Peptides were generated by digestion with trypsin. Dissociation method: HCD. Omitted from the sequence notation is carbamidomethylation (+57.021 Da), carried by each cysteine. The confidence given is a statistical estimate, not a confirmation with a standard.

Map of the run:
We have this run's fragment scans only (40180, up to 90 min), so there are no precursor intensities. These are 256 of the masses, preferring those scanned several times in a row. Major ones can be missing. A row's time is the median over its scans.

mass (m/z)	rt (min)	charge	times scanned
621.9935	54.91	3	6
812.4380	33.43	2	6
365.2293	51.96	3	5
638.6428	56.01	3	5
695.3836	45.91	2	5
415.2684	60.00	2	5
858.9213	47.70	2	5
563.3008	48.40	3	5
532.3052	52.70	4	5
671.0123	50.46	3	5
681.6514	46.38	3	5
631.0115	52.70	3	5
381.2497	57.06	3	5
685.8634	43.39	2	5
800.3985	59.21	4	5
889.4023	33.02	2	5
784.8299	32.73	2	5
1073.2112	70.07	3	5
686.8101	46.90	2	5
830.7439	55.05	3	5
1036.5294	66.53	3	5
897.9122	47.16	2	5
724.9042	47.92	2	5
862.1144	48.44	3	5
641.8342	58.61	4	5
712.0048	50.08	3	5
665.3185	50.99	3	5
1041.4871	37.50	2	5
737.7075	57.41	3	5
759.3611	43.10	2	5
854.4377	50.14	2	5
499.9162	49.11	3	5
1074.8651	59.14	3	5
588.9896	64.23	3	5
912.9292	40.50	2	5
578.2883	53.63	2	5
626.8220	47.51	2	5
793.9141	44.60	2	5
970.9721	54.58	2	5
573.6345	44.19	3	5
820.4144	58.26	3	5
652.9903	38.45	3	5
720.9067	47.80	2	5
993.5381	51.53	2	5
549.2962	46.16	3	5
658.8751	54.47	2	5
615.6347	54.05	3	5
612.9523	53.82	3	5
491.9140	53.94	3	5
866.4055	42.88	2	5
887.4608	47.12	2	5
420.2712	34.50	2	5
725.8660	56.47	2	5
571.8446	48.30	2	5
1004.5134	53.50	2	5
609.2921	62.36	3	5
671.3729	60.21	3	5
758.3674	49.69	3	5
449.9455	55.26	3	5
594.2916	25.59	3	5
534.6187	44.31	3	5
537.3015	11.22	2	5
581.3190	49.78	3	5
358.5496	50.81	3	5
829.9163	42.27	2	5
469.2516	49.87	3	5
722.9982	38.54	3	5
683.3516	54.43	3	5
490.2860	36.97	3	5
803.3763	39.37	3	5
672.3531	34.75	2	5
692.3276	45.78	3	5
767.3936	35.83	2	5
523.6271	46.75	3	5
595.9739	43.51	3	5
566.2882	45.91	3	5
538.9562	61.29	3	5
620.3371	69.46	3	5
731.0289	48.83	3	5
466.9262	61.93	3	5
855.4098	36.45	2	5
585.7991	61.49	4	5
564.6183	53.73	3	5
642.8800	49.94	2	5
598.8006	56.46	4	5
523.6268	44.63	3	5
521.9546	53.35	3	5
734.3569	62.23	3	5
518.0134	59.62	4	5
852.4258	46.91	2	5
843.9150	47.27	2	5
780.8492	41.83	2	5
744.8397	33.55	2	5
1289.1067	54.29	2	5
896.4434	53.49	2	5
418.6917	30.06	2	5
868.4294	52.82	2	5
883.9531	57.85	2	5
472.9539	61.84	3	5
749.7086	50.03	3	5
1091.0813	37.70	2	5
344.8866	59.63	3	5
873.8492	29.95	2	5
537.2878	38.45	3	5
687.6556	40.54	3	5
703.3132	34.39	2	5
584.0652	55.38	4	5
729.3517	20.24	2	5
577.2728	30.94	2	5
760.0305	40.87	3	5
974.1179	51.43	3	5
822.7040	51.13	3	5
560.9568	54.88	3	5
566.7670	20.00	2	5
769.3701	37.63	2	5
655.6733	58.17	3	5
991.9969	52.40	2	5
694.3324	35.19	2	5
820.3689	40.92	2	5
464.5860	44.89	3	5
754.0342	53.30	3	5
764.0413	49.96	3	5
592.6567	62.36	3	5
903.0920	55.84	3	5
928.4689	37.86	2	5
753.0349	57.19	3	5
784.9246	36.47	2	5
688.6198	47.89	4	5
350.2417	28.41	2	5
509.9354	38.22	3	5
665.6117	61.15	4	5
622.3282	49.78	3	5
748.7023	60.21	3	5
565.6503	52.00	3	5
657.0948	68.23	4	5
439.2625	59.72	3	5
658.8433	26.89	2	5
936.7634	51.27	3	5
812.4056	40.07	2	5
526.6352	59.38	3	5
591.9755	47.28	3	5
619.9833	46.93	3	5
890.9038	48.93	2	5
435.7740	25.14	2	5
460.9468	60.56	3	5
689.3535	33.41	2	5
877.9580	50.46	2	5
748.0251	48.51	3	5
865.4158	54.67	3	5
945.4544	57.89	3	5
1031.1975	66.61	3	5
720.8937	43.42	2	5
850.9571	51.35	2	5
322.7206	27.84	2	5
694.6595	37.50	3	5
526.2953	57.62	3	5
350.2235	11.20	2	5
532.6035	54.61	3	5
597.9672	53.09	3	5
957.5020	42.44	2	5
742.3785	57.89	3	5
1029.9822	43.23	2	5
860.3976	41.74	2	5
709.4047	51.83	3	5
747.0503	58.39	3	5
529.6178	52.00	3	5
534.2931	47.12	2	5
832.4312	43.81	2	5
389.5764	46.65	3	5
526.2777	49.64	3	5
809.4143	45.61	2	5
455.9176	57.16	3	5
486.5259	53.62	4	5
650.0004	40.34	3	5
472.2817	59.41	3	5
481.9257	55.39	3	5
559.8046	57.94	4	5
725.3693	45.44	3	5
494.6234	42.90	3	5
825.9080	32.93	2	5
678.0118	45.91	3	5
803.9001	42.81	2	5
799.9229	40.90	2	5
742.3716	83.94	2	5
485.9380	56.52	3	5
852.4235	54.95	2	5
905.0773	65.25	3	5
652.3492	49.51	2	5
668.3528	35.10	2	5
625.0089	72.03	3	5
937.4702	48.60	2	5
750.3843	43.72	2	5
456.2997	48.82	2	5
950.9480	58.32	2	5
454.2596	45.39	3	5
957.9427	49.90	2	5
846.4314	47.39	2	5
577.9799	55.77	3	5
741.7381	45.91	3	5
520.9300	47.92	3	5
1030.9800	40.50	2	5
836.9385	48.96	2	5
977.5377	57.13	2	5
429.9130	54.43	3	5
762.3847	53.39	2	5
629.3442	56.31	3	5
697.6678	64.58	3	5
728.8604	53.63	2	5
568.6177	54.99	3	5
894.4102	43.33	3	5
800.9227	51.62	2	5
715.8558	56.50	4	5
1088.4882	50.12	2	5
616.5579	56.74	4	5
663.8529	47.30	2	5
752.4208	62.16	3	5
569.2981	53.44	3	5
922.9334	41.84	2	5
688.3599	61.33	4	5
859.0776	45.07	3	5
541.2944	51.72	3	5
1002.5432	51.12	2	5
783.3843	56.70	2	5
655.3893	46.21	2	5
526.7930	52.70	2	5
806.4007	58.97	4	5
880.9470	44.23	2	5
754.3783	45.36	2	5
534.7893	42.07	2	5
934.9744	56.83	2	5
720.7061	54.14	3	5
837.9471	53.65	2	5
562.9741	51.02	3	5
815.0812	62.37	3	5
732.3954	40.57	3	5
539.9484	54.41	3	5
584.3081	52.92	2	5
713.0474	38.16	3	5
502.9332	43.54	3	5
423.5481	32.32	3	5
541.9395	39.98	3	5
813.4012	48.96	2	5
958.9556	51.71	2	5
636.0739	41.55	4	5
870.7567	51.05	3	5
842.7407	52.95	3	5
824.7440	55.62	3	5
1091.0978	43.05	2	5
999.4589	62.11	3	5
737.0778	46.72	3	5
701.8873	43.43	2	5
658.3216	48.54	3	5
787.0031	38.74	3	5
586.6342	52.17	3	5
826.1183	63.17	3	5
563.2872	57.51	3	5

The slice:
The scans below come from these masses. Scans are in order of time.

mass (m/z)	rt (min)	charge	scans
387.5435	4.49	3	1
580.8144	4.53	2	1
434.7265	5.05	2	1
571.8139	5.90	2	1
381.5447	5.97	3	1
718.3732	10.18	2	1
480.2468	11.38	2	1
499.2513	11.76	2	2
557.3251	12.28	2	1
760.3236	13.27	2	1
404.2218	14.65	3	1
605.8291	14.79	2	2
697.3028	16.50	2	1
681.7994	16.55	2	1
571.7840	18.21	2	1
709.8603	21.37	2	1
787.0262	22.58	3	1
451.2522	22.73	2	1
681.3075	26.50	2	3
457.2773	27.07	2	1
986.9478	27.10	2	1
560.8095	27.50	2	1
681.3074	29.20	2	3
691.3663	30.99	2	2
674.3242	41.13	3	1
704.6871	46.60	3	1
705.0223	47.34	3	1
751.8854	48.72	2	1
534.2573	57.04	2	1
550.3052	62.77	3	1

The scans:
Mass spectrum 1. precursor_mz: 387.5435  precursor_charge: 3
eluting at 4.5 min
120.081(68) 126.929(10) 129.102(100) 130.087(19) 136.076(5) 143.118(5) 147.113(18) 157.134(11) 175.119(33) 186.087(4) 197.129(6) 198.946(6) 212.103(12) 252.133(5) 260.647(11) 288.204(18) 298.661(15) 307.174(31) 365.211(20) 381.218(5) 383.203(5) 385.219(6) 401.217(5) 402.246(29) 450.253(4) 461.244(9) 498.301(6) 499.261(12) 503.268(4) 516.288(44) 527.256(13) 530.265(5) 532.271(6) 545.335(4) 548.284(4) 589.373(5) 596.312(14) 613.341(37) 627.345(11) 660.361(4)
Assignment: FKQGSPNNIR
Posterior probability: 0.98
Close rivals: none close
Identified fragments: 175.119 -> y1 | 288.204 -> y2 | 402.246 -> y3 | 516.288 -> y4 | 613.341 -> y5 | 307.174 -> y5^2 | 548.284 -> b5 | 385.219 -> y3-NH3 | 499.261 -> y4-NH3 | 596.312 -> y5-NH3 | 298.661 -> y5-NH3^2 | 186.087 -> internal QG | 212.103 -> internal PN | 401.217 -> internal KQGS | 120.081 -> imm F

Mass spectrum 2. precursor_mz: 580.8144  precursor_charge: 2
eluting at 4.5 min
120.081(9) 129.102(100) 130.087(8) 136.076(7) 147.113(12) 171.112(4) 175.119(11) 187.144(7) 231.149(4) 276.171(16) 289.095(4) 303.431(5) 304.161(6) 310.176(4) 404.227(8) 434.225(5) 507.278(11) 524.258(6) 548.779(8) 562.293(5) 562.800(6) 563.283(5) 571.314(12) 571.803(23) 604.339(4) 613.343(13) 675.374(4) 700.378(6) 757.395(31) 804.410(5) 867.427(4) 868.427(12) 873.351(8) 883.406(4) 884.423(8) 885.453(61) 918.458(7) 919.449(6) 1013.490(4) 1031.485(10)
Assignment: FKQGSPNNIR
Posterior probability: 0.99
Close rivals: none close
Identified fragments: 175.119 -> y1 | 613.343 -> y5 | 700.378 -> y6 | 757.395 -> y7 | 885.453 -> y8 | 507.278 -> y9^2 | 276.171 -> b2 | 404.227 -> b3 | 868.427 -> y8-NH3 | 434.225 -> y8-H2O^2 | 571.803 -> prec-H2O^2 | 120.081 -> imm F

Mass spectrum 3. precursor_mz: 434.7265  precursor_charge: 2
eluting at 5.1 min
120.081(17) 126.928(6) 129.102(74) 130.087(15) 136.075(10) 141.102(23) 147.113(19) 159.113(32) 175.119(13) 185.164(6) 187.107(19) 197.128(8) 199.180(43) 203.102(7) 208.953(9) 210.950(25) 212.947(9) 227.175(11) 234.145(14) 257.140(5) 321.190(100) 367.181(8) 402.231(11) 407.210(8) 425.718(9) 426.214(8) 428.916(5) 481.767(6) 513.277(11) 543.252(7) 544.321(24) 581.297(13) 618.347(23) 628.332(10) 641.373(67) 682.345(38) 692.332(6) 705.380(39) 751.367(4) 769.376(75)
Assignment: VSTM[Oxidation]SISK
Posterior probability: 0.90
Close rivals: none close
Identified fragments: 147.113 -> y1 | 234.145 -> y2 | 581.297 -> y5 | 682.345 -> y6 | 769.376 -> y7 | 187.107 -> b2 | 129.102 -> y1-H2O | 130.087 -> y1-NH3 | 618.347 -> y6-CH4SO | 705.380 -> y7-CH4SO | 751.367 -> y7-H2O | 159.113 -> a2 | 425.718 -> prec-H2O^2 | 426.214 -> prec-NH3^2

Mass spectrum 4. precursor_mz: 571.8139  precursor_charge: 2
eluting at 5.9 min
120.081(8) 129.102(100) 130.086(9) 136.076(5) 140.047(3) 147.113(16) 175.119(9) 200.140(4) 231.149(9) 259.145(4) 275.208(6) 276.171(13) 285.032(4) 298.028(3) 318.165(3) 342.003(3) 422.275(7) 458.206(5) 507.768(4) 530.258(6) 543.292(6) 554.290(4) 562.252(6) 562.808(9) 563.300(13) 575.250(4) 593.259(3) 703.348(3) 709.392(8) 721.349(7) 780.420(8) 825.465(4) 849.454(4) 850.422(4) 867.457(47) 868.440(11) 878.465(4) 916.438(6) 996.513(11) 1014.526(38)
Assignment: KFSAGTEFKK
Posterior probability: 0.99
Close rivals: none close
Identified fragments: 147.113 -> y1 | 275.208 -> y2 | 422.275 -> y3 | 709.392 -> y6 | 780.420 -> y7 | 867.457 -> y8 | 1014.526 -> y9 | 507.768 -> y9^2 | 276.171 -> b2 | 721.349 -> b7 | 996.513 -> b9 | 129.102 -> y1-H2O | 130.086 -> y1-NH3 | 849.454 -> y8-H2O | 259.145 -> b2-NH3 | 703.348 -> b7-H2O | 850.422 -> b8-H2O | 562.808 -> prec-H2O^2 | 563.300 -> prec-NH3^2 | 120.081 -> imm F

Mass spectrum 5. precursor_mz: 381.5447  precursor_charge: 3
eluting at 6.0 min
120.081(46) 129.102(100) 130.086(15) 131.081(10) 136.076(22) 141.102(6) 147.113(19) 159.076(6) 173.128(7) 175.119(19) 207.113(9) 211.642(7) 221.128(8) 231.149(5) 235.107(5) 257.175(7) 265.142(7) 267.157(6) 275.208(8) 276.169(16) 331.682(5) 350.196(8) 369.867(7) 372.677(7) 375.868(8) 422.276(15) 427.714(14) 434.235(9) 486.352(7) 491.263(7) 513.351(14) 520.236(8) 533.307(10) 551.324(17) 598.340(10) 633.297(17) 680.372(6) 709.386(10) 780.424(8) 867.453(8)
The same neutral mass as scan 4, at another charge and at about the same time. Shared peaks include that scan's b2, y1, y2, y3, y6, y7 and y8.
Assignment: KFSAGTEFKK
Posterior probability: 0.99
Close rivals: none close
Identified fragments: 147.113 -> y1 | 275.208 -> y2 | 422.276 -> y3 | 211.642 -> y3^2 | 551.324 -> y4 | 709.386 -> y6 | 780.424 -> y7 | 867.453 -> y8 | 276.169 -> b2 | 434.235 -> b4 | 491.263 -> b5 | 129.102 -> y1-H2O | 130.086 -> y1-NH3 | 533.307 -> y4-H2O | 267.157 -> y4-H2O^2 | 375.868 -> prec-NH3^3 | 120.081 -> imm F

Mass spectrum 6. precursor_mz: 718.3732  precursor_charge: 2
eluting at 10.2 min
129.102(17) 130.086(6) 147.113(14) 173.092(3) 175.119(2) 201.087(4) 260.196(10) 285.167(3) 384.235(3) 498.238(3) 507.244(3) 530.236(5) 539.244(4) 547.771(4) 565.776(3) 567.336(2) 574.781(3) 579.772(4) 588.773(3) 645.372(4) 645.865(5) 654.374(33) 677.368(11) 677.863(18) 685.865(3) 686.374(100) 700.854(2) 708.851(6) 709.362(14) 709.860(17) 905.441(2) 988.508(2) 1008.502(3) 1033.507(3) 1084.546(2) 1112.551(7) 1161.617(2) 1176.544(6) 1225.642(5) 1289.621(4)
Assignment: QRVPNM[Oxidation]TM[Oxidation]SVIK
Posterior probability: 0.90
Close rivals: none close
Identified fragments: 147.113 -> y1 | 260.196 -> y2 | 285.167 -> b2 | 384.235 -> b3 | 539.244 -> b9^2 | 1176.544 -> b10 | 588.773 -> b10^2 | 1289.621 -> b11 | 129.102 -> y1-H2O | 130.086 -> y1-NH3 | 988.508 -> y9-CH4SO | 530.236 -> b9-H2O^2 | 1112.551 -> b10-CH4SO | 579.772 -> b10-H2O^2 | 686.374 -> prec-CH4SO^2 | 709.362 -> prec-H2O^2 | 709.860 -> prec-NH3^2

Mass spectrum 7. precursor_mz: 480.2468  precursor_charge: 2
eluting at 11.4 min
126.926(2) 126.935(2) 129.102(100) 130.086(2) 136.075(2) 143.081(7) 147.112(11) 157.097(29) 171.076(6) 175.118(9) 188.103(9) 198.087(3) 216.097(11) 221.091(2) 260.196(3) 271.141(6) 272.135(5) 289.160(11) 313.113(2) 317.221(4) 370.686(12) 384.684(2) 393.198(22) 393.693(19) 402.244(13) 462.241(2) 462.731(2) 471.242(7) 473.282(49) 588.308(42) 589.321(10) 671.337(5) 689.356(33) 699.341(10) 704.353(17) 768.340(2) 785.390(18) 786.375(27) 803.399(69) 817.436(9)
Assignment: GVNTDALNR
Posterior probability: 0.99
Close rivals: none close
Identified fragments: 175.118 -> y1 | 289.160 -> y2 | 402.244 -> y3 | 473.282 -> y4 | 588.308 -> y5 | 689.356 -> y6 | 803.399 -> y7 | 157.097 -> b2 | 271.141 -> b3 | 671.337 -> b7 | 272.135 -> y2-NH3 | 786.375 -> y7-NH3 | 393.198 -> y7-H2O^2 | 393.693 -> y7-NH3^2 | 129.102 -> a2 | 471.242 -> prec-H2O^2 | 188.103 -> internal NT-CO | 198.087 -> internal NT-H2O | 216.097 -> internal NT

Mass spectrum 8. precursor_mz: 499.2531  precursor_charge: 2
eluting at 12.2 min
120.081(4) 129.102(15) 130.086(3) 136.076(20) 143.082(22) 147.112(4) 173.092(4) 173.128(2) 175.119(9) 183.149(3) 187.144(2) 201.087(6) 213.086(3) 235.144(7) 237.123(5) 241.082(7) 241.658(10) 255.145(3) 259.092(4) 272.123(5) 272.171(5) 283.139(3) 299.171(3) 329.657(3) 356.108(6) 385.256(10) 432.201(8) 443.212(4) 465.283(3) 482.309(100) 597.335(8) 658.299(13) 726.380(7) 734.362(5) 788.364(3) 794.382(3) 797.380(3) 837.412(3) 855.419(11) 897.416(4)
Assignment: AAEEDPPIR
Posterior probability: 0.98
Close rivals: none close
Identified fragments: 175.119 -> y1 | 385.256 -> y3 | 482.309 -> y4 | 241.658 -> y4^2 | 597.335 -> y5 | 299.171 -> y5^2 | 726.380 -> y6 | 855.419 -> y7 | 143.082 -> b2 | 272.123 -> b3 | 465.283 -> y4-NH3 | 837.412 -> y7-H2O | 173.092 -> internal AE-CO | 201.087 -> internal AE | 213.086 -> internal DP | 241.082 -> internal EE-H2O | 259.092 -> internal EE

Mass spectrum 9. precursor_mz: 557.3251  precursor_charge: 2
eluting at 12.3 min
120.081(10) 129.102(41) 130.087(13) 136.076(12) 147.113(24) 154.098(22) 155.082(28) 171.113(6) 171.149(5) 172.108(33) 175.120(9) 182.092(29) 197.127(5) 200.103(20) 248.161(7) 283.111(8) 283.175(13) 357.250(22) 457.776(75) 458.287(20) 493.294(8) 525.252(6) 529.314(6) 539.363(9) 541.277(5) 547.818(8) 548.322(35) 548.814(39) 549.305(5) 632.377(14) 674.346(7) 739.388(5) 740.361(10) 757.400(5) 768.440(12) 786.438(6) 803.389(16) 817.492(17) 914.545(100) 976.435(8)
Assignment: QAPGKFQPLK
Posterior probability: 0.99
Close rivals: none close
Identified fragments: 147.113 -> y1 | 357.250 -> y3 | 632.377 -> y5 | 817.492 -> y7 | 914.545 -> y8 | 457.776 -> y8^2 | 493.294 -> y9^2 | 200.103 -> b2 | 757.400 -> b7 | 129.102 -> y1-H2O | 130.087 -> y1-NH3 | 182.092 -> b2-H2O | 739.388 -> b7-H2O | 172.108 -> a2 | 548.322 -> prec-H2O^2 | 548.814 -> prec-NH3^2 | 155.082 -> internal PG | 283.175 -> internal PGK | 120.081 -> imm F

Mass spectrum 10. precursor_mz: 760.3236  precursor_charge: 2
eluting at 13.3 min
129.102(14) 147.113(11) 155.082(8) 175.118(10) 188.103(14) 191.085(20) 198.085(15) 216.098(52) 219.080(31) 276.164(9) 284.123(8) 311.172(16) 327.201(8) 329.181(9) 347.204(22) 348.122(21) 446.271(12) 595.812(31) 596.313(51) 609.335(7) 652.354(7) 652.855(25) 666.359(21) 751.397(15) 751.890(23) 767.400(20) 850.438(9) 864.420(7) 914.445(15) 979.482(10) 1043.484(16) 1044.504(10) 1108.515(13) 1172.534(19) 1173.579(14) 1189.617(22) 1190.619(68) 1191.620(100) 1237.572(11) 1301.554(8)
Assignment: M[Oxidation]AEEEM[Oxidation]TGYVATR
Posterior probability: 0.99
Close rivals: none close
Identified fragments: 175.118 -> y1 | 276.164 -> y2 | 347.204 -> y3 | 446.271 -> y4 | 609.335 -> y5 | 666.359 -> y6 | 767.400 -> y7 | 914.445 -> y8 | 1043.484 -> y9 | 1172.534 -> y10 | 1301.554 -> y11 | 219.080 -> b2 | 348.122 -> b3 | 850.438 -> y8-CH4SO | 979.482 -> y9-CH4SO | 1237.572 -> y11-CH4SO | 155.082 -> b2-CH4SO | 284.123 -> b3-CH4SO | 191.085 -> a2

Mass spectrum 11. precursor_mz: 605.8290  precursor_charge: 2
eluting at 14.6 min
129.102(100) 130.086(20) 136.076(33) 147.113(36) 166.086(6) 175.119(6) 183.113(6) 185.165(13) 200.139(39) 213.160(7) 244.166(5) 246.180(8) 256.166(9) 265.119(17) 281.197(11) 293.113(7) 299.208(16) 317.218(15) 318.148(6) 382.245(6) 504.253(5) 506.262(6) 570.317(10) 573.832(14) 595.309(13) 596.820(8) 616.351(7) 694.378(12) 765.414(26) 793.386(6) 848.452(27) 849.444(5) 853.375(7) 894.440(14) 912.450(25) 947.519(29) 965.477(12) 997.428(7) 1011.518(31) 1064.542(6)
Assignment: AKVM[Oxidation]AVYDAVK
Posterior probability: 0.99
Close rivals: none close
Identified fragments: 147.113 -> y1 | 246.180 -> y2 | 317.218 -> y3 | 595.309 -> y5 | 694.378 -> y6 | 765.414 -> y7 | 912.450 -> y8 | 1011.518 -> y9 | 506.262 -> y9^2 | 200.139 -> b2 | 299.208 -> b3 | 616.351 -> b6 | 894.440 -> b8 | 965.477 -> b9 | 1064.542 -> b10 | 129.102 -> y1-H2O | 130.086 -> y1-NH3 | 848.452 -> y8-CH4SO | 947.519 -> y9-CH4SO | 183.113 -> b2-NH3 | 281.197 -> b3-H2O | 382.245 -> b4-CH4SO | 573.832 -> prec-CH4SO^2 | 596.820 -> prec-H2O^2 | 318.148 -> internal VM[Oxidation]A | 136.076 -> imm Y

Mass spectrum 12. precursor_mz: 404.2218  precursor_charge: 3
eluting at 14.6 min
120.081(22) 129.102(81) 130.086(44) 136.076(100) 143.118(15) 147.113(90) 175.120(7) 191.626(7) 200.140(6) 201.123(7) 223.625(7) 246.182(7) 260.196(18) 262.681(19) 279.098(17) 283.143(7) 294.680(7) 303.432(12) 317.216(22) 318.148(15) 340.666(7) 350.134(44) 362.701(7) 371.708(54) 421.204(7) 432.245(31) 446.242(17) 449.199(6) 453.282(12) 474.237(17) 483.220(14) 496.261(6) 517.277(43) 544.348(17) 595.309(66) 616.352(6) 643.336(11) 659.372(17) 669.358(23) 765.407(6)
The same neutral mass as scan 11, at another charge and at about the same time. Recurring here: scan 11's b2, b6, y1, y2, y3, y5 and y7.
Assignment: AKVM[Oxidation]AVYDAVK
Posterior probability: 0.99
Close rivals: none close
Identified fragments: 147.113 -> y1 | 246.182 -> y2 | 317.216 -> y3 | 432.245 -> y4 | 595.309 -> y5 | 765.407 -> y7 | 200.140 -> b2 | 446.242 -> b4 | 223.625 -> b4^2 | 517.277 -> b5 | 616.352 -> b6 | 129.102 -> y1-H2O | 130.086 -> y1-NH3 | 453.282 -> b5-CH4SO | 474.237 -> b9-H2O^2 | 279.098 -> internal YD | 318.148 -> internal VM[Oxidation]A | 350.134 -> internal YDA | 449.199 -> internal AVYD | 136.076 -> imm Y

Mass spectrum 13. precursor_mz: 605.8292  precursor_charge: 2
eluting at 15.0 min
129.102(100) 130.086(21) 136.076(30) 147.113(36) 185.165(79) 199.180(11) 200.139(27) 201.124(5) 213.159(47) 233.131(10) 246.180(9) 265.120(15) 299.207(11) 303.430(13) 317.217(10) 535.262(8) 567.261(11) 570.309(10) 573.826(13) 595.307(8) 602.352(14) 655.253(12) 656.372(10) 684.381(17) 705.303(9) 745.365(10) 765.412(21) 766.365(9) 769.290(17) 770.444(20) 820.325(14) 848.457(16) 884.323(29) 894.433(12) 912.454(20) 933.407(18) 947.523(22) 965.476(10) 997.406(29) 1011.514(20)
The same neutral mass as scan 12, in a different charge state and at about the same time. The peaks in common include scan 12's b2, y1, y2, y3, y5 and y7.
Assignment: AKVM[Oxidation]AVYDAVK
Posterior probability: 0.99
Close rivals: none close
Identified fragments: 147.113 -> y1 | 246.180 -> y2 | 317.217 -> y3 | 595.307 -> y5 | 765.412 -> y7 | 912.454 -> y8 | 1011.514 -> y9 | 570.309 -> y10^2 | 200.139 -> b2 | 299.207 -> b3 | 894.433 -> b8 | 965.476 -> b9 | 129.102 -> y1-H2O | 130.086 -> y1-NH3 | 947.523 -> y9-CH4SO | 573.826 -> prec-CH4SO^2 | 136.076 -> imm Y

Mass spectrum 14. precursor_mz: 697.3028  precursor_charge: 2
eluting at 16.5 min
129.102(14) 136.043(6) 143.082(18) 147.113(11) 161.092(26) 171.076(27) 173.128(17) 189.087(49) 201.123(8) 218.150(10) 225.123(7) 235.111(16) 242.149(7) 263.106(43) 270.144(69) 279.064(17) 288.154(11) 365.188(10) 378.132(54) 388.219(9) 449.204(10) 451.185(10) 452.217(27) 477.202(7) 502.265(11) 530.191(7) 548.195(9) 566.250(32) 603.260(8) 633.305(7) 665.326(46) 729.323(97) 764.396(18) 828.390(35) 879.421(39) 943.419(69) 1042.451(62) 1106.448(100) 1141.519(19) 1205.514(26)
Assignment: STVM[Dioxidation]DVYNSM[Oxidation]AK
Posterior probability: 0.90
Close rivals: none close
Identified fragments: 147.113 -> y1 | 218.150 -> y2 | 365.188 -> y3 | 452.217 -> y4 | 729.323 -> y6 | 828.390 -> y7 | 943.419 -> y8 | 1106.448 -> y9 | 1205.514 -> y10 | 603.260 -> y10^2 | 189.087 -> b2 | 288.154 -> b3 | 451.185 -> b4 | 129.102 -> y1-H2O | 201.123 -> y2-NH3 | 388.219 -> y4-CH4SO | 502.265 -> y5-CH4SO | 665.326 -> y6-CH4SO | 764.396 -> y7-CH4SO | 879.421 -> y8-CH4SO | 1042.451 -> y9-CH4SO | 1141.519 -> y10-CH4SO | 171.076 -> b2-H2O | 270.144 -> b3-H2O | 161.092 -> a2 | 235.111 -> internal VM[Dioxidation]-CO | 263.106 -> internal VM[Dioxidation] | 279.064 -> internal M[Dioxidation]D | 378.132 -> internal VM[Dioxidation]D | 477.202 -> internal VM[Dioxidation]DV

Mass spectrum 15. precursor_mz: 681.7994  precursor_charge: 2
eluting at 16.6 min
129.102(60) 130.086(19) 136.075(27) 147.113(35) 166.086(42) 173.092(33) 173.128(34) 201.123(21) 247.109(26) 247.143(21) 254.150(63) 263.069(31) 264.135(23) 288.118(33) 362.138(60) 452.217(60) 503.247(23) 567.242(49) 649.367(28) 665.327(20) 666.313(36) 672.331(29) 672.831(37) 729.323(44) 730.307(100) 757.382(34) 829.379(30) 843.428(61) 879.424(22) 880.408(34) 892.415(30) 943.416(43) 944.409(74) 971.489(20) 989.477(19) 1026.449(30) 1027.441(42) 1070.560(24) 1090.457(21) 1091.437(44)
Assignment: STVMDVYN[Deamidated]SM[Oxidation]AK
Posterior probability: 0.98
Close rivals: none close
Identified fragments: 147.113 -> y1 | 452.217 -> y4 | 567.242 -> y5 | 730.307 -> y6 | 829.379 -> y7 | 944.409 -> y8 | 129.102 -> y1-H2O | 130.086 -> y1-NH3 | 201.123 -> y2-NH3 | 503.247 -> y5-CH4SO | 666.313 -> y6-CH4SO | 880.408 -> y8-CH4SO | 136.075 -> imm Y

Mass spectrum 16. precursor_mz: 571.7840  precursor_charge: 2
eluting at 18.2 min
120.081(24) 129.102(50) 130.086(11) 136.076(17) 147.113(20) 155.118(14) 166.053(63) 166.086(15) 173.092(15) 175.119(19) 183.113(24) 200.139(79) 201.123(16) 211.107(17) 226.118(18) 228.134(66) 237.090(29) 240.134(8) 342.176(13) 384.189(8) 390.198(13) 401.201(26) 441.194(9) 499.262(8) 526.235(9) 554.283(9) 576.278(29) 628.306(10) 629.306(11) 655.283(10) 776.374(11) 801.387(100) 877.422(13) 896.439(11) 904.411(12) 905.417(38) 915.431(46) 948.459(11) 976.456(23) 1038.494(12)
Assignment: NLNPQWNEK
Posterior probability: 0.98
Close rivals: none close
Identified fragments: 147.113 -> y1 | 390.198 -> y3 | 576.278 -> y4 | 801.387 -> y6 | 401.201 -> y6^2 | 915.431 -> y7 | 228.134 -> b2 | 342.176 -> b3 | 129.102 -> y1-H2O | 130.086 -> y1-NH3 | 211.107 -> b2-NH3 | 200.139 -> a2 | 226.118 -> internal PQ | 655.283 -> internal PQWNE

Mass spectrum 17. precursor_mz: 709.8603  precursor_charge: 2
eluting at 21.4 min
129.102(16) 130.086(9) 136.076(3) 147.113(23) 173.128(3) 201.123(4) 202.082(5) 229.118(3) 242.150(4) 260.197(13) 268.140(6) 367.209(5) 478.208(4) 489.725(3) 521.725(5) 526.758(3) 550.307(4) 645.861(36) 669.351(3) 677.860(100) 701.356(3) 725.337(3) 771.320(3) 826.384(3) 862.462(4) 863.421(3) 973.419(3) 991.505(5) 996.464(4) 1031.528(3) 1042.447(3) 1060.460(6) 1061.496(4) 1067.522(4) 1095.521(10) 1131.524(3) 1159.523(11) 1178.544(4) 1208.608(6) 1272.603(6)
Compared with scan 6, the neutral mass is about 17.03 Da lighter. The peaks in common include scan 6's y1 and y2. Moved by the same mass: that scan's b2 to 268.140, b3 to 367.209, b10 to 1159.523, b11 to 1272.603.
Assignment: [Gln->pyro-Glu]-QRVPNM[Oxidation]TM[Oxidation]SVIK
Posterior probability: 0.99
Close rivals: none close
Identified fragments: 147.113 -> y1 | 260.197 -> y2 | 526.758 -> y9^2 | 268.140 -> b2 | 367.209 -> b3 | 725.337 -> b6 | 826.384 -> b7 | 973.419 -> b8 | 1060.460 -> b9 | 1159.523 -> b10 | 1272.603 -> b11 | 129.102 -> y1-H2O | 130.086 -> y1-NH3 | 478.208 -> b8-H2O^2 | 1042.447 -> b9-H2O | 521.725 -> b9-H2O^2 | 1095.521 -> b10-CH4SO | 1208.608 -> b11-CH4SO | 1131.524 -> a10 | 677.860 -> prec-CH4SO^2 | 701.356 -> prec-NH3^2

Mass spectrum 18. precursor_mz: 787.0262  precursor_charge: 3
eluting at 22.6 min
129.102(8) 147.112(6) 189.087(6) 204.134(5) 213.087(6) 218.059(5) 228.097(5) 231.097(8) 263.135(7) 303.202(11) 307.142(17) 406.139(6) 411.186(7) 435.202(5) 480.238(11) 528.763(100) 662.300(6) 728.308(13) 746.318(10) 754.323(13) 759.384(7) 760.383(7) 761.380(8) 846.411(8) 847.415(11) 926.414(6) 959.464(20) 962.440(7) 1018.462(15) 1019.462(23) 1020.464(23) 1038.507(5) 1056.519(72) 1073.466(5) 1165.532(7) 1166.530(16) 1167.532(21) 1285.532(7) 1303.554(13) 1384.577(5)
Assignment: EEKTEEPTETEPPTVDEDVGK
Posterior probability: 0.90
Close rivals: none close
Identified fragments: 147.112 -> y1 | 204.134 -> y2 | 303.202 -> y3 | 662.300 -> y6 | 959.464 -> y9 | 480.238 -> y9^2 | 1056.519 -> y10 | 528.763 -> y10^2 | 746.318 -> b6 | 1073.466 -> b9 | 1303.554 -> b11 | 129.102 -> y1-H2O | 1038.507 -> y10-H2O | 728.308 -> b6-H2O | 926.414 -> b8-H2O | 1285.532 -> b11-H2O | 231.097 -> a2

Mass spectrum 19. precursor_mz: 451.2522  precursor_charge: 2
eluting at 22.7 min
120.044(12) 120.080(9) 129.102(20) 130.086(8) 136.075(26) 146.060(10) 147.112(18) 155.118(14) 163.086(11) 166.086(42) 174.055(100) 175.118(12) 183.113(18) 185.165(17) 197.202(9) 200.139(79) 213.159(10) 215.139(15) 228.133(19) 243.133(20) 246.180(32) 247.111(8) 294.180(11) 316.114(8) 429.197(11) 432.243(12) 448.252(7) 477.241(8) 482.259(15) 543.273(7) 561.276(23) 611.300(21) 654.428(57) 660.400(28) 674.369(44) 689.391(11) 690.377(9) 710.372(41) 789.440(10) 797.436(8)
Assignment: NLIEADVK
Posterior probability: 0.99
Close rivals: none close
Identified fragments: 147.112 -> y1 | 246.180 -> y2 | 432.243 -> y4 | 674.369 -> y6 | 228.133 -> b2 | 129.102 -> y1-H2O | 130.086 -> y1-NH3 | 543.273 -> y5-H2O | 200.139 -> a2 | 316.114 -> internal EAD | 429.197 -> internal IEAD

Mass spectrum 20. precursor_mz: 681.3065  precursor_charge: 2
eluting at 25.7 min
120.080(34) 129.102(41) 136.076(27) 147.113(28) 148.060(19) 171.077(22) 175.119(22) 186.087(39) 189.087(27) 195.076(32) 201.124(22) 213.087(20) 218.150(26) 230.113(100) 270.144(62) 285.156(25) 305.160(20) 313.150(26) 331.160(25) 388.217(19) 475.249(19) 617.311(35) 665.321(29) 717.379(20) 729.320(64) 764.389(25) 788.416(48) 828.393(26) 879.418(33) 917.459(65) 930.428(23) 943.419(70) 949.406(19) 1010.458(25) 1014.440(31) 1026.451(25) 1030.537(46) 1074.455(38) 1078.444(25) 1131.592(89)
Compared with scan 15, this peptide measures about 0.99 Da lighter. Shared peaks include scan 15's y1. Moved by the same mass: that scan's y6 to 729.320, y7 to 828.393, y8 to 943.419.
Assignment: STVMDVYNSM[Oxidation]AK
Posterior probability: 0.99
Close rivals: none close
Identified fragments: 147.113 -> y1 | 218.150 -> y2 | 729.320 -> y6 | 828.393 -> y7 | 943.419 -> y8 | 1074.455 -> y9 | 189.087 -> b2 | 129.102 -> y1-H2O | 201.124 -> y2-NH3 | 388.217 -> y4-CH4SO | 665.321 -> y6-CH4SO | 764.389 -> y7-CH4SO | 879.418 -> y8-CH4SO | 1010.458 -> y9-CH4SO | 171.077 -> b2-H2O | 270.144 -> b3-H2O | 136.076 -> imm Y

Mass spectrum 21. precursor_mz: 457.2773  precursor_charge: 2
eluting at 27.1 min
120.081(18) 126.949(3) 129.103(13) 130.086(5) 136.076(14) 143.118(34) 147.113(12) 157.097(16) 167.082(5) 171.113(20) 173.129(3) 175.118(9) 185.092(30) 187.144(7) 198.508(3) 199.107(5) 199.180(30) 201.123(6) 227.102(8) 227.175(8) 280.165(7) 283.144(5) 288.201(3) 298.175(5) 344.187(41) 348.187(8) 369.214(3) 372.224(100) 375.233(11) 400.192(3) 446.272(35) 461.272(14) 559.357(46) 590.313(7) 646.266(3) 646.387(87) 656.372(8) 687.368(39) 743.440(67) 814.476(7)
Assignment: VAPSLASLR
Posterior probability: 0.99
Close rivals: none close
Identified fragments: 175.118 -> y1 | 288.201 -> y2 | 375.233 -> y3 | 446.272 -> y4 | 559.357 -> y5 | 646.387 -> y6 | 743.440 -> y7 | 372.224 -> y7^2 | 814.476 -> y8 | 171.113 -> b2 | 143.118 -> a2 | 157.097 -> internal PS-CO | 167.082 -> internal PS-H2O | 173.129 -> internal SL-CO | 185.092 -> internal PS | 201.123 -> internal SL | 280.165 -> internal PSL-H2O | 298.175 -> internal PSL | 369.214 -> internal APSL

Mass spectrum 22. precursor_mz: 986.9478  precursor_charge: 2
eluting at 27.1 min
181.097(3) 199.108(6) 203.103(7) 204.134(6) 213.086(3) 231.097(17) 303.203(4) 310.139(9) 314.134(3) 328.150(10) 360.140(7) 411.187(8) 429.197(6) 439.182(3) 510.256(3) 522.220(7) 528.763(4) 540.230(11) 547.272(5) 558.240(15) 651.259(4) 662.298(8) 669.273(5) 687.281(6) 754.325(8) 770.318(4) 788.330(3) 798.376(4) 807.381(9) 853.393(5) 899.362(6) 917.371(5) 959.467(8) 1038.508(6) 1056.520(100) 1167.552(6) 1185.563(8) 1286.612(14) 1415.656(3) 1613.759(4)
Compared with scan 18, this peptide measures about 386.18 Da lighter. Recurring here: scan 18's y2, y3, y6, y9, y10 and y10^2. Shifted by that mass: scan 18's b6 to 360.140 (b3 here), b9 to 687.281 (b6 here), b11 to 917.371 (b8 here).
Assignment: TEEPTETEPPTVDEDVGK
Posterior probability: 0.99
Close rivals: none close
Identified fragments: 204.134 -> y2 | 303.203 -> y3 | 547.272 -> y5 | 662.298 -> y6 | 959.467 -> y9 | 1056.520 -> y10 | 528.763 -> y10^2 | 1185.563 -> y11 | 1286.612 -> y12 | 1415.656 -> y13 | 1613.759 -> y15 | 807.381 -> y15^2 | 231.097 -> b2 | 360.140 -> b3 | 558.240 -> b5 | 687.281 -> b6 | 788.330 -> b7 | 917.371 -> b8 | 1038.508 -> y10-H2O | 1167.552 -> y11-H2O | 798.376 -> y15-H2O^2 | 213.086 -> b2-H2O | 439.182 -> b4-H2O | 540.230 -> b5-H2O | 669.273 -> b6-H2O | 770.318 -> b7-H2O | 899.362 -> b8-H2O | 203.103 -> a2 | 181.097 -> internal PT-H2O | 199.108 -> internal PT | 310.139 -> internal EPT-H2O | 328.150 -> internal EPT | 429.197 -> internal PTET | 510.256 -> internal PPTVD

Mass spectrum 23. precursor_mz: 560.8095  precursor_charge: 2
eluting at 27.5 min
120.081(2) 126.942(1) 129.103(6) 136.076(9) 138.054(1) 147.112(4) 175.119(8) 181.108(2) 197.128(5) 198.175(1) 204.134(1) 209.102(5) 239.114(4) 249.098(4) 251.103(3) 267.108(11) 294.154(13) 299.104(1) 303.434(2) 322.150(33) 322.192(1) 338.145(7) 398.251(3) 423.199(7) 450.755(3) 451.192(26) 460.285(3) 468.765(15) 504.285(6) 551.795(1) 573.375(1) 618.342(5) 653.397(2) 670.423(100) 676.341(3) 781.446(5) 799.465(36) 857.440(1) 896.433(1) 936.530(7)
Assignment: [Acetyl]-AAHEPLTLAR
Posterior probability: 0.99
Close rivals: none close
Identified fragments: 175.119 -> y1 | 460.285 -> y4 | 573.375 -> y5 | 670.423 -> y6 | 799.465 -> y7 | 936.530 -> y8 | 468.765 -> y8^2 | 504.285 -> y9^2 | 322.150 -> b3 | 451.192 -> b4 | 653.397 -> y6-NH3 | 294.154 -> a3 | 423.199 -> a4 | 181.108 -> internal AH-CO | 209.102 -> internal AH | 239.114 -> internal HE-CO | 249.098 -> internal HE-H2O | 267.108 -> internal HE | 338.145 -> internal AHE

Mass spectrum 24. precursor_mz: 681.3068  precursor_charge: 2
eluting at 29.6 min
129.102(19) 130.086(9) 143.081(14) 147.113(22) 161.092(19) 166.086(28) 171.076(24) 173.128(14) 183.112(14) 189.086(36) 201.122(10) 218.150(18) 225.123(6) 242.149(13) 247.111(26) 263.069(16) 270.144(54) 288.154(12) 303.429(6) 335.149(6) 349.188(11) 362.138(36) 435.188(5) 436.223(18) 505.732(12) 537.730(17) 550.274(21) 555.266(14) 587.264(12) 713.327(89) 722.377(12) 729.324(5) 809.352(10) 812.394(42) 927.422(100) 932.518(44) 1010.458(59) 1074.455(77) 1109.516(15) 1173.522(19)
Same precursor as scan 20, but 4 min later. A modification may sit on another residue here, which would move the fragments between the two sites. Recurring here: scan 20's b2, y1, y2 and y9.
Assignment: STVM[Oxidation]DVYNSMAK
Posterior probability: 0.99
Close rivals: none close
Identified fragments: 147.113 -> y1 | 218.150 -> y2 | 349.188 -> y3 | 436.223 -> y4 | 713.327 -> y6 | 812.394 -> y7 | 927.422 -> y8 | 1074.455 -> y9 | 537.730 -> y9^2 | 1173.522 -> y10 | 587.264 -> y10^2 | 189.086 -> b2 | 288.154 -> b3 | 435.188 -> b4 | 129.102 -> y1-H2O | 130.086 -> y1-NH3 | 201.122 -> y2-NH3 | 1010.458 -> y9-CH4SO | 505.732 -> y9-CH4SO^2 | 555.266 -> y10-CH4SO^2 | 171.076 -> b2-H2O | 270.144 -> b3-H2O | 161.092 -> a2 | 247.111 -> internal VM[Oxidation] | 263.069 -> internal M[Oxidation]D | 362.138 -> internal VM[Oxidation]D

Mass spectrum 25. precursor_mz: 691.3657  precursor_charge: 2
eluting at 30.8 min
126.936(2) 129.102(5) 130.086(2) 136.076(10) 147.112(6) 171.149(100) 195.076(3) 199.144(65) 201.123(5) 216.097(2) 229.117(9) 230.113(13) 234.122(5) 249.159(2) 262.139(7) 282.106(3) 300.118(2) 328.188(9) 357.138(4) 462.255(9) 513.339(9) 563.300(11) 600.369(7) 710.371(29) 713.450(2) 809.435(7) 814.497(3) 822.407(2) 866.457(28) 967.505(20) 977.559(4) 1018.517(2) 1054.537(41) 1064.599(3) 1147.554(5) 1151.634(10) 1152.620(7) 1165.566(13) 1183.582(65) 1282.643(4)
Assignment: VVESTGVFTTVDK
Posterior probability: 0.99
Close rivals: none close
Identified fragments: 147.112 -> y1 | 262.139 -> y2 | 462.255 -> y4 | 563.300 -> y5 | 710.371 -> y6 | 809.435 -> y7 | 866.457 -> y8 | 967.505 -> y9 | 1054.537 -> y10 | 1183.582 -> y11 | 1282.643 -> y12 | 199.144 -> b2 | 328.188 -> b3 | 129.102 -> y1-H2O | 130.086 -> y1-NH3 | 1165.566 -> y11-H2O | 171.149 -> a2 | 201.123 -> internal TV | 229.117 -> internal VE

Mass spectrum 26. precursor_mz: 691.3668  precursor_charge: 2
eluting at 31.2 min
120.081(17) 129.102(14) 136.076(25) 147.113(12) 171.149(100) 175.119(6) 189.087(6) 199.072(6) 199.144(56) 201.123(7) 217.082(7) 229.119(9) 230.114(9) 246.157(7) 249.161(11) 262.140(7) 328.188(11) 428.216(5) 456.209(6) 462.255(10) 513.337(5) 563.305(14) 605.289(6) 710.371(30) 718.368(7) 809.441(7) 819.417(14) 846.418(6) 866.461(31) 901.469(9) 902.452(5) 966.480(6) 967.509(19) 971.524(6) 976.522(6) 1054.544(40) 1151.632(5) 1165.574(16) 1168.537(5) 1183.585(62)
The same precursor as scan 25 and at about the same time. Recurring here: that scan's y4, y5, y6, y7, y8, y9, y10 and y11.
Assignment: VVESTGVFTTVDK
Posterior probability: 0.99
Close rivals: none close
Identified fragments: 147.113 -> y1 | 262.140 -> y2 | 462.255 -> y4 | 563.305 -> y5 | 710.371 -> y6 | 809.441 -> y7 | 866.461 -> y8 | 967.509 -> y9 | 1054.544 -> y10 | 1183.585 -> y11 | 199.144 -> b2 | 328.188 -> b3 | 819.417 -> b8 | 129.102 -> y1-H2O | 1165.574 -> y11-H2O | 171.149 -> a2 | 189.087 -> internal ST | 199.072 -> internal ES-H2O | 201.123 -> internal TV | 217.082 -> internal ES | 229.119 -> internal VE | 120.081 -> imm F

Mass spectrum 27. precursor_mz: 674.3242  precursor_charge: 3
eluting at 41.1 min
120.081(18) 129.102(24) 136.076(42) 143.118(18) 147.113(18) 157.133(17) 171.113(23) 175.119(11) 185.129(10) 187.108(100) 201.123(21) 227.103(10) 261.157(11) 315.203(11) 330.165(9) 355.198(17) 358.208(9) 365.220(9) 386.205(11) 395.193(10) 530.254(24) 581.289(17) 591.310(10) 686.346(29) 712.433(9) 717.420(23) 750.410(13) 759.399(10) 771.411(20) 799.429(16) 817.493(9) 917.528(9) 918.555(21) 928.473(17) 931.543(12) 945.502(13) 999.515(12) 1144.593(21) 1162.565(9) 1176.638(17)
Assignment: unknown

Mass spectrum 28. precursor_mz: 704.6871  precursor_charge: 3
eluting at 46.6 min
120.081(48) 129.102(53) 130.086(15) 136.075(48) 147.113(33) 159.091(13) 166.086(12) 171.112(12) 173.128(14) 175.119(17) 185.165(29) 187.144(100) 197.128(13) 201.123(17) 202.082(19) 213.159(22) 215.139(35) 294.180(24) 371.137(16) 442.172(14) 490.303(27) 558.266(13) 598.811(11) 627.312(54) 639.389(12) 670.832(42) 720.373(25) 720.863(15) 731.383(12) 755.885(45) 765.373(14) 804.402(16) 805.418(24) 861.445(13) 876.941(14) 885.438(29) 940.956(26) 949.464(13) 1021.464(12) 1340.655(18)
Assignment: TLQCVAVSGPTHDQQPVFK
Posterior probability: 0.99
Close rivals: none close
Identified fragments: 147.113 -> y1 | 294.180 -> y2 | 197.128 -> y3^2 | 490.303 -> y4 | 861.445 -> y7 | 598.811 -> y10^2 | 627.312 -> y11^2 | 1340.655 -> y12 | 670.832 -> y12^2 | 720.373 -> y13^2 | 755.885 -> y14^2 | 805.418 -> y15^2 | 885.438 -> y16^2 | 949.464 -> y17^2 | 215.139 -> b2 | 129.102 -> y1-H2O | 130.086 -> y1-NH3 | 940.956 -> y17-NH3^2 | 187.144 -> a2 | 171.112 -> internal VA | 120.081 -> imm F

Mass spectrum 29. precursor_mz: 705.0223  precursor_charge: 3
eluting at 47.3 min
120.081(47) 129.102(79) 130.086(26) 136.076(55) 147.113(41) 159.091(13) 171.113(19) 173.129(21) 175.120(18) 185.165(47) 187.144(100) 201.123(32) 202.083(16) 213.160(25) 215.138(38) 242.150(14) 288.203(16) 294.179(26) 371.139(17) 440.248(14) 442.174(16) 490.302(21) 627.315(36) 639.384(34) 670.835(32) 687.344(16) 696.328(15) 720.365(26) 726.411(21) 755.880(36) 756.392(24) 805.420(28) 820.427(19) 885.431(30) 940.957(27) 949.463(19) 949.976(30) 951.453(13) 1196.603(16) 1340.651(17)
Assignment: TLQCVAVSGPTHDQQPVFK isolated at M+1
Posterior probability: 0.99
Close rivals: none close
Identified fragments: 147.113 -> y1 | 294.179 -> y2 | 490.302 -> y4 | 1196.603 -> y10 | 627.315 -> y11^2 | 1340.651 -> y12 | 670.835 -> y12^2 | 720.365 -> y13^2 | 755.880 -> y14^2 | 805.420 -> y15^2 | 885.431 -> y16^2 | 949.463 -> y17^2 | 215.138 -> b2 | 129.102 -> y1-H2O | 130.086 -> y1-NH3 | 940.957 -> y17-NH3^2 | 187.144 -> a2 | 171.113 -> internal VA | 242.150 -> internal LQ | 120.081 -> imm F

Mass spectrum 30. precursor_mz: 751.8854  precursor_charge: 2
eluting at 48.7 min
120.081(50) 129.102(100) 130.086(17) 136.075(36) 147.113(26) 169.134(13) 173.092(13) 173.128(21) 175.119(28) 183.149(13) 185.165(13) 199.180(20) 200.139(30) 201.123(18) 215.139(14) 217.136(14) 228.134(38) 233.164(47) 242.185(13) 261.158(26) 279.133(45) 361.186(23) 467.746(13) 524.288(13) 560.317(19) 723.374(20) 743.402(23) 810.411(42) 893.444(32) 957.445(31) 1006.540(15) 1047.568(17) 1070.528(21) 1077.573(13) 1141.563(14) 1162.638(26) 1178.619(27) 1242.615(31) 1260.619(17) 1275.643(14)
Assignment: FITALM[Oxidation]SYGSIQR
Posterior probability: 0.99
Close rivals: none close
Identified fragments: 175.119 -> y1 | 560.317 -> y5 | 723.374 -> y6 | 810.411 -> y7 | 957.445 -> y8 | 1070.528 -> y9 | 1141.563 -> y10 | 1242.615 -> y11 | 261.158 -> b2 | 893.444 -> y8-CH4SO | 1077.573 -> y10-CH4SO | 1178.619 -> y11-CH4SO | 233.164 -> a2 | 120.081 -> imm F | 136.075 -> imm Y

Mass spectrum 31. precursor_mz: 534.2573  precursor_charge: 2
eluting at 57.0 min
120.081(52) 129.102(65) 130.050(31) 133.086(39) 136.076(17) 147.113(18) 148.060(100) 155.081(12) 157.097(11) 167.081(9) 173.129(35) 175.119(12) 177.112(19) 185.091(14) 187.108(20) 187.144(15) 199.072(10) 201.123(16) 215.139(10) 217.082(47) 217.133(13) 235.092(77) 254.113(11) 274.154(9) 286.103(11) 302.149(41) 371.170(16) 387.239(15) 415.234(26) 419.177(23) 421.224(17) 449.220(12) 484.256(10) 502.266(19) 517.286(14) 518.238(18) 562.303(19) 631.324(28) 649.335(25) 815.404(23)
Assignment: FPGFLSPSSE
Posterior probability: 0.99
Close rivals: none close
Identified fragments: 148.060 -> y1 | 235.092 -> y2 | 419.177 -> y4 | 302.149 -> b3 | 449.220 -> b4 | 562.303 -> b5 | 649.335 -> b6 | 130.050 -> y1-H2O | 217.082 -> y2-H2O | 631.324 -> b6-H2O | 815.404 -> b8-H2O | 217.133 -> a2 | 274.154 -> a3 | 421.224 -> a4 | 155.081 -> internal PG | 157.097 -> internal SP-CO | 167.081 -> internal SP-H2O | 173.129 -> internal LS-CO | 185.091 -> internal SP | 201.123 -> internal LS | 415.234 -> internal PGFL | 502.266 -> internal PGFLS | 120.081 -> imm F

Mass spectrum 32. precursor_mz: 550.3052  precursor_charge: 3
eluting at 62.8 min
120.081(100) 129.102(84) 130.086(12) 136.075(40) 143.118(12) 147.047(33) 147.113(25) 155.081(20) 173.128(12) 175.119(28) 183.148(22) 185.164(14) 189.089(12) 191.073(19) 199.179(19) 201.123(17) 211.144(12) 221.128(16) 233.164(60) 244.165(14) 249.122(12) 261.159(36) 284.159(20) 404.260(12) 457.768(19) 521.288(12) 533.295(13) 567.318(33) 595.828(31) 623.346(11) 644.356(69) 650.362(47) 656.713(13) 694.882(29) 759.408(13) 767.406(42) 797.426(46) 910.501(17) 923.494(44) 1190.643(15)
Assignment: LFTPGPLGVSFETKR
Posterior probability: 0.99
Close rivals: none close
Identified fragments: 175.119 -> y1 | 404.260 -> y3 | 533.295 -> y4 | 767.406 -> y6 | 923.494 -> y8 | 567.318 -> y10^2 | 1190.643 -> y11 | 595.828 -> y11^2 | 644.356 -> y12^2 | 694.882 -> y13^2 | 261.159 -> b2 | 759.408 -> y14-H2O^2 | 233.164 -> a2 | 155.081 -> internal PG | 183.148 -> internal PL-CO | 211.144 -> internal PL | 221.128 -> internal FT-CO | 249.122 -> internal FT | 120.081 -> imm F

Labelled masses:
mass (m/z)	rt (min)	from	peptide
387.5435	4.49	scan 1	FKQGSPNNIR
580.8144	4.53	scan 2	FKQGSPNNIR
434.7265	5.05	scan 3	VSTM[Oxidation]SISK
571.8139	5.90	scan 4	KFSAGTEFKK
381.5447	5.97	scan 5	KFSAGTEFKK
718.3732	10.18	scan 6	QRVPNM[Oxidation]TM[Oxidation]SVIK
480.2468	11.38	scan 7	GVNTDALNR
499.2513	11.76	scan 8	AAEEDPPIR
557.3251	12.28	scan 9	QAPGKFQPLK
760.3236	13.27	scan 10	M[Oxidation]AEEEM[Oxidation]TGYVATR
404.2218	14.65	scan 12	AKVM[Oxidation]AVYDAVK
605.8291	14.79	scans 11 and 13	AKVM[Oxidation]AVYDAVK
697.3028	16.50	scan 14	STVM[Dioxidation]DVYNSM[Oxidation]AK
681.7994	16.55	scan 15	STVMDVYN[Deamidated]SM[Oxidation]AK
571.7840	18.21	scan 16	NLNPQWNEK
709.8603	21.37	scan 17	[Gln->pyro-Glu]-QRVPNM[Oxidation]TM[Oxidation]SVIK
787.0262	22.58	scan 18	EEKTEEPTETEPPTVDEDVGK
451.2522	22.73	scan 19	NLIEADVK
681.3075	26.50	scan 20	STVMDVYNSM[Oxidation]AK
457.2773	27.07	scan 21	VAPSLASLR
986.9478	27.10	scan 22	TEEPTETEPPTVDEDVGK
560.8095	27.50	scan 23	[Acetyl]-AAHEPLTLAR
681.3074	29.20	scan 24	STVM[Oxidation]DVYNSMAK
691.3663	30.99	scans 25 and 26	VVESTGVFTTVDK
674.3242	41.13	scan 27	unknown
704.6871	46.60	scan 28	TLQCVAVSGPTHDQQPVFK
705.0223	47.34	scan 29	TLQCVAVSGPTHDQQPVFK isolated at M+1
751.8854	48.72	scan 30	FITALM[Oxidation]SYGSIQR
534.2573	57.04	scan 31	FPGFLSPSSE
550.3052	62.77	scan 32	LFTPGPLGVSFETKR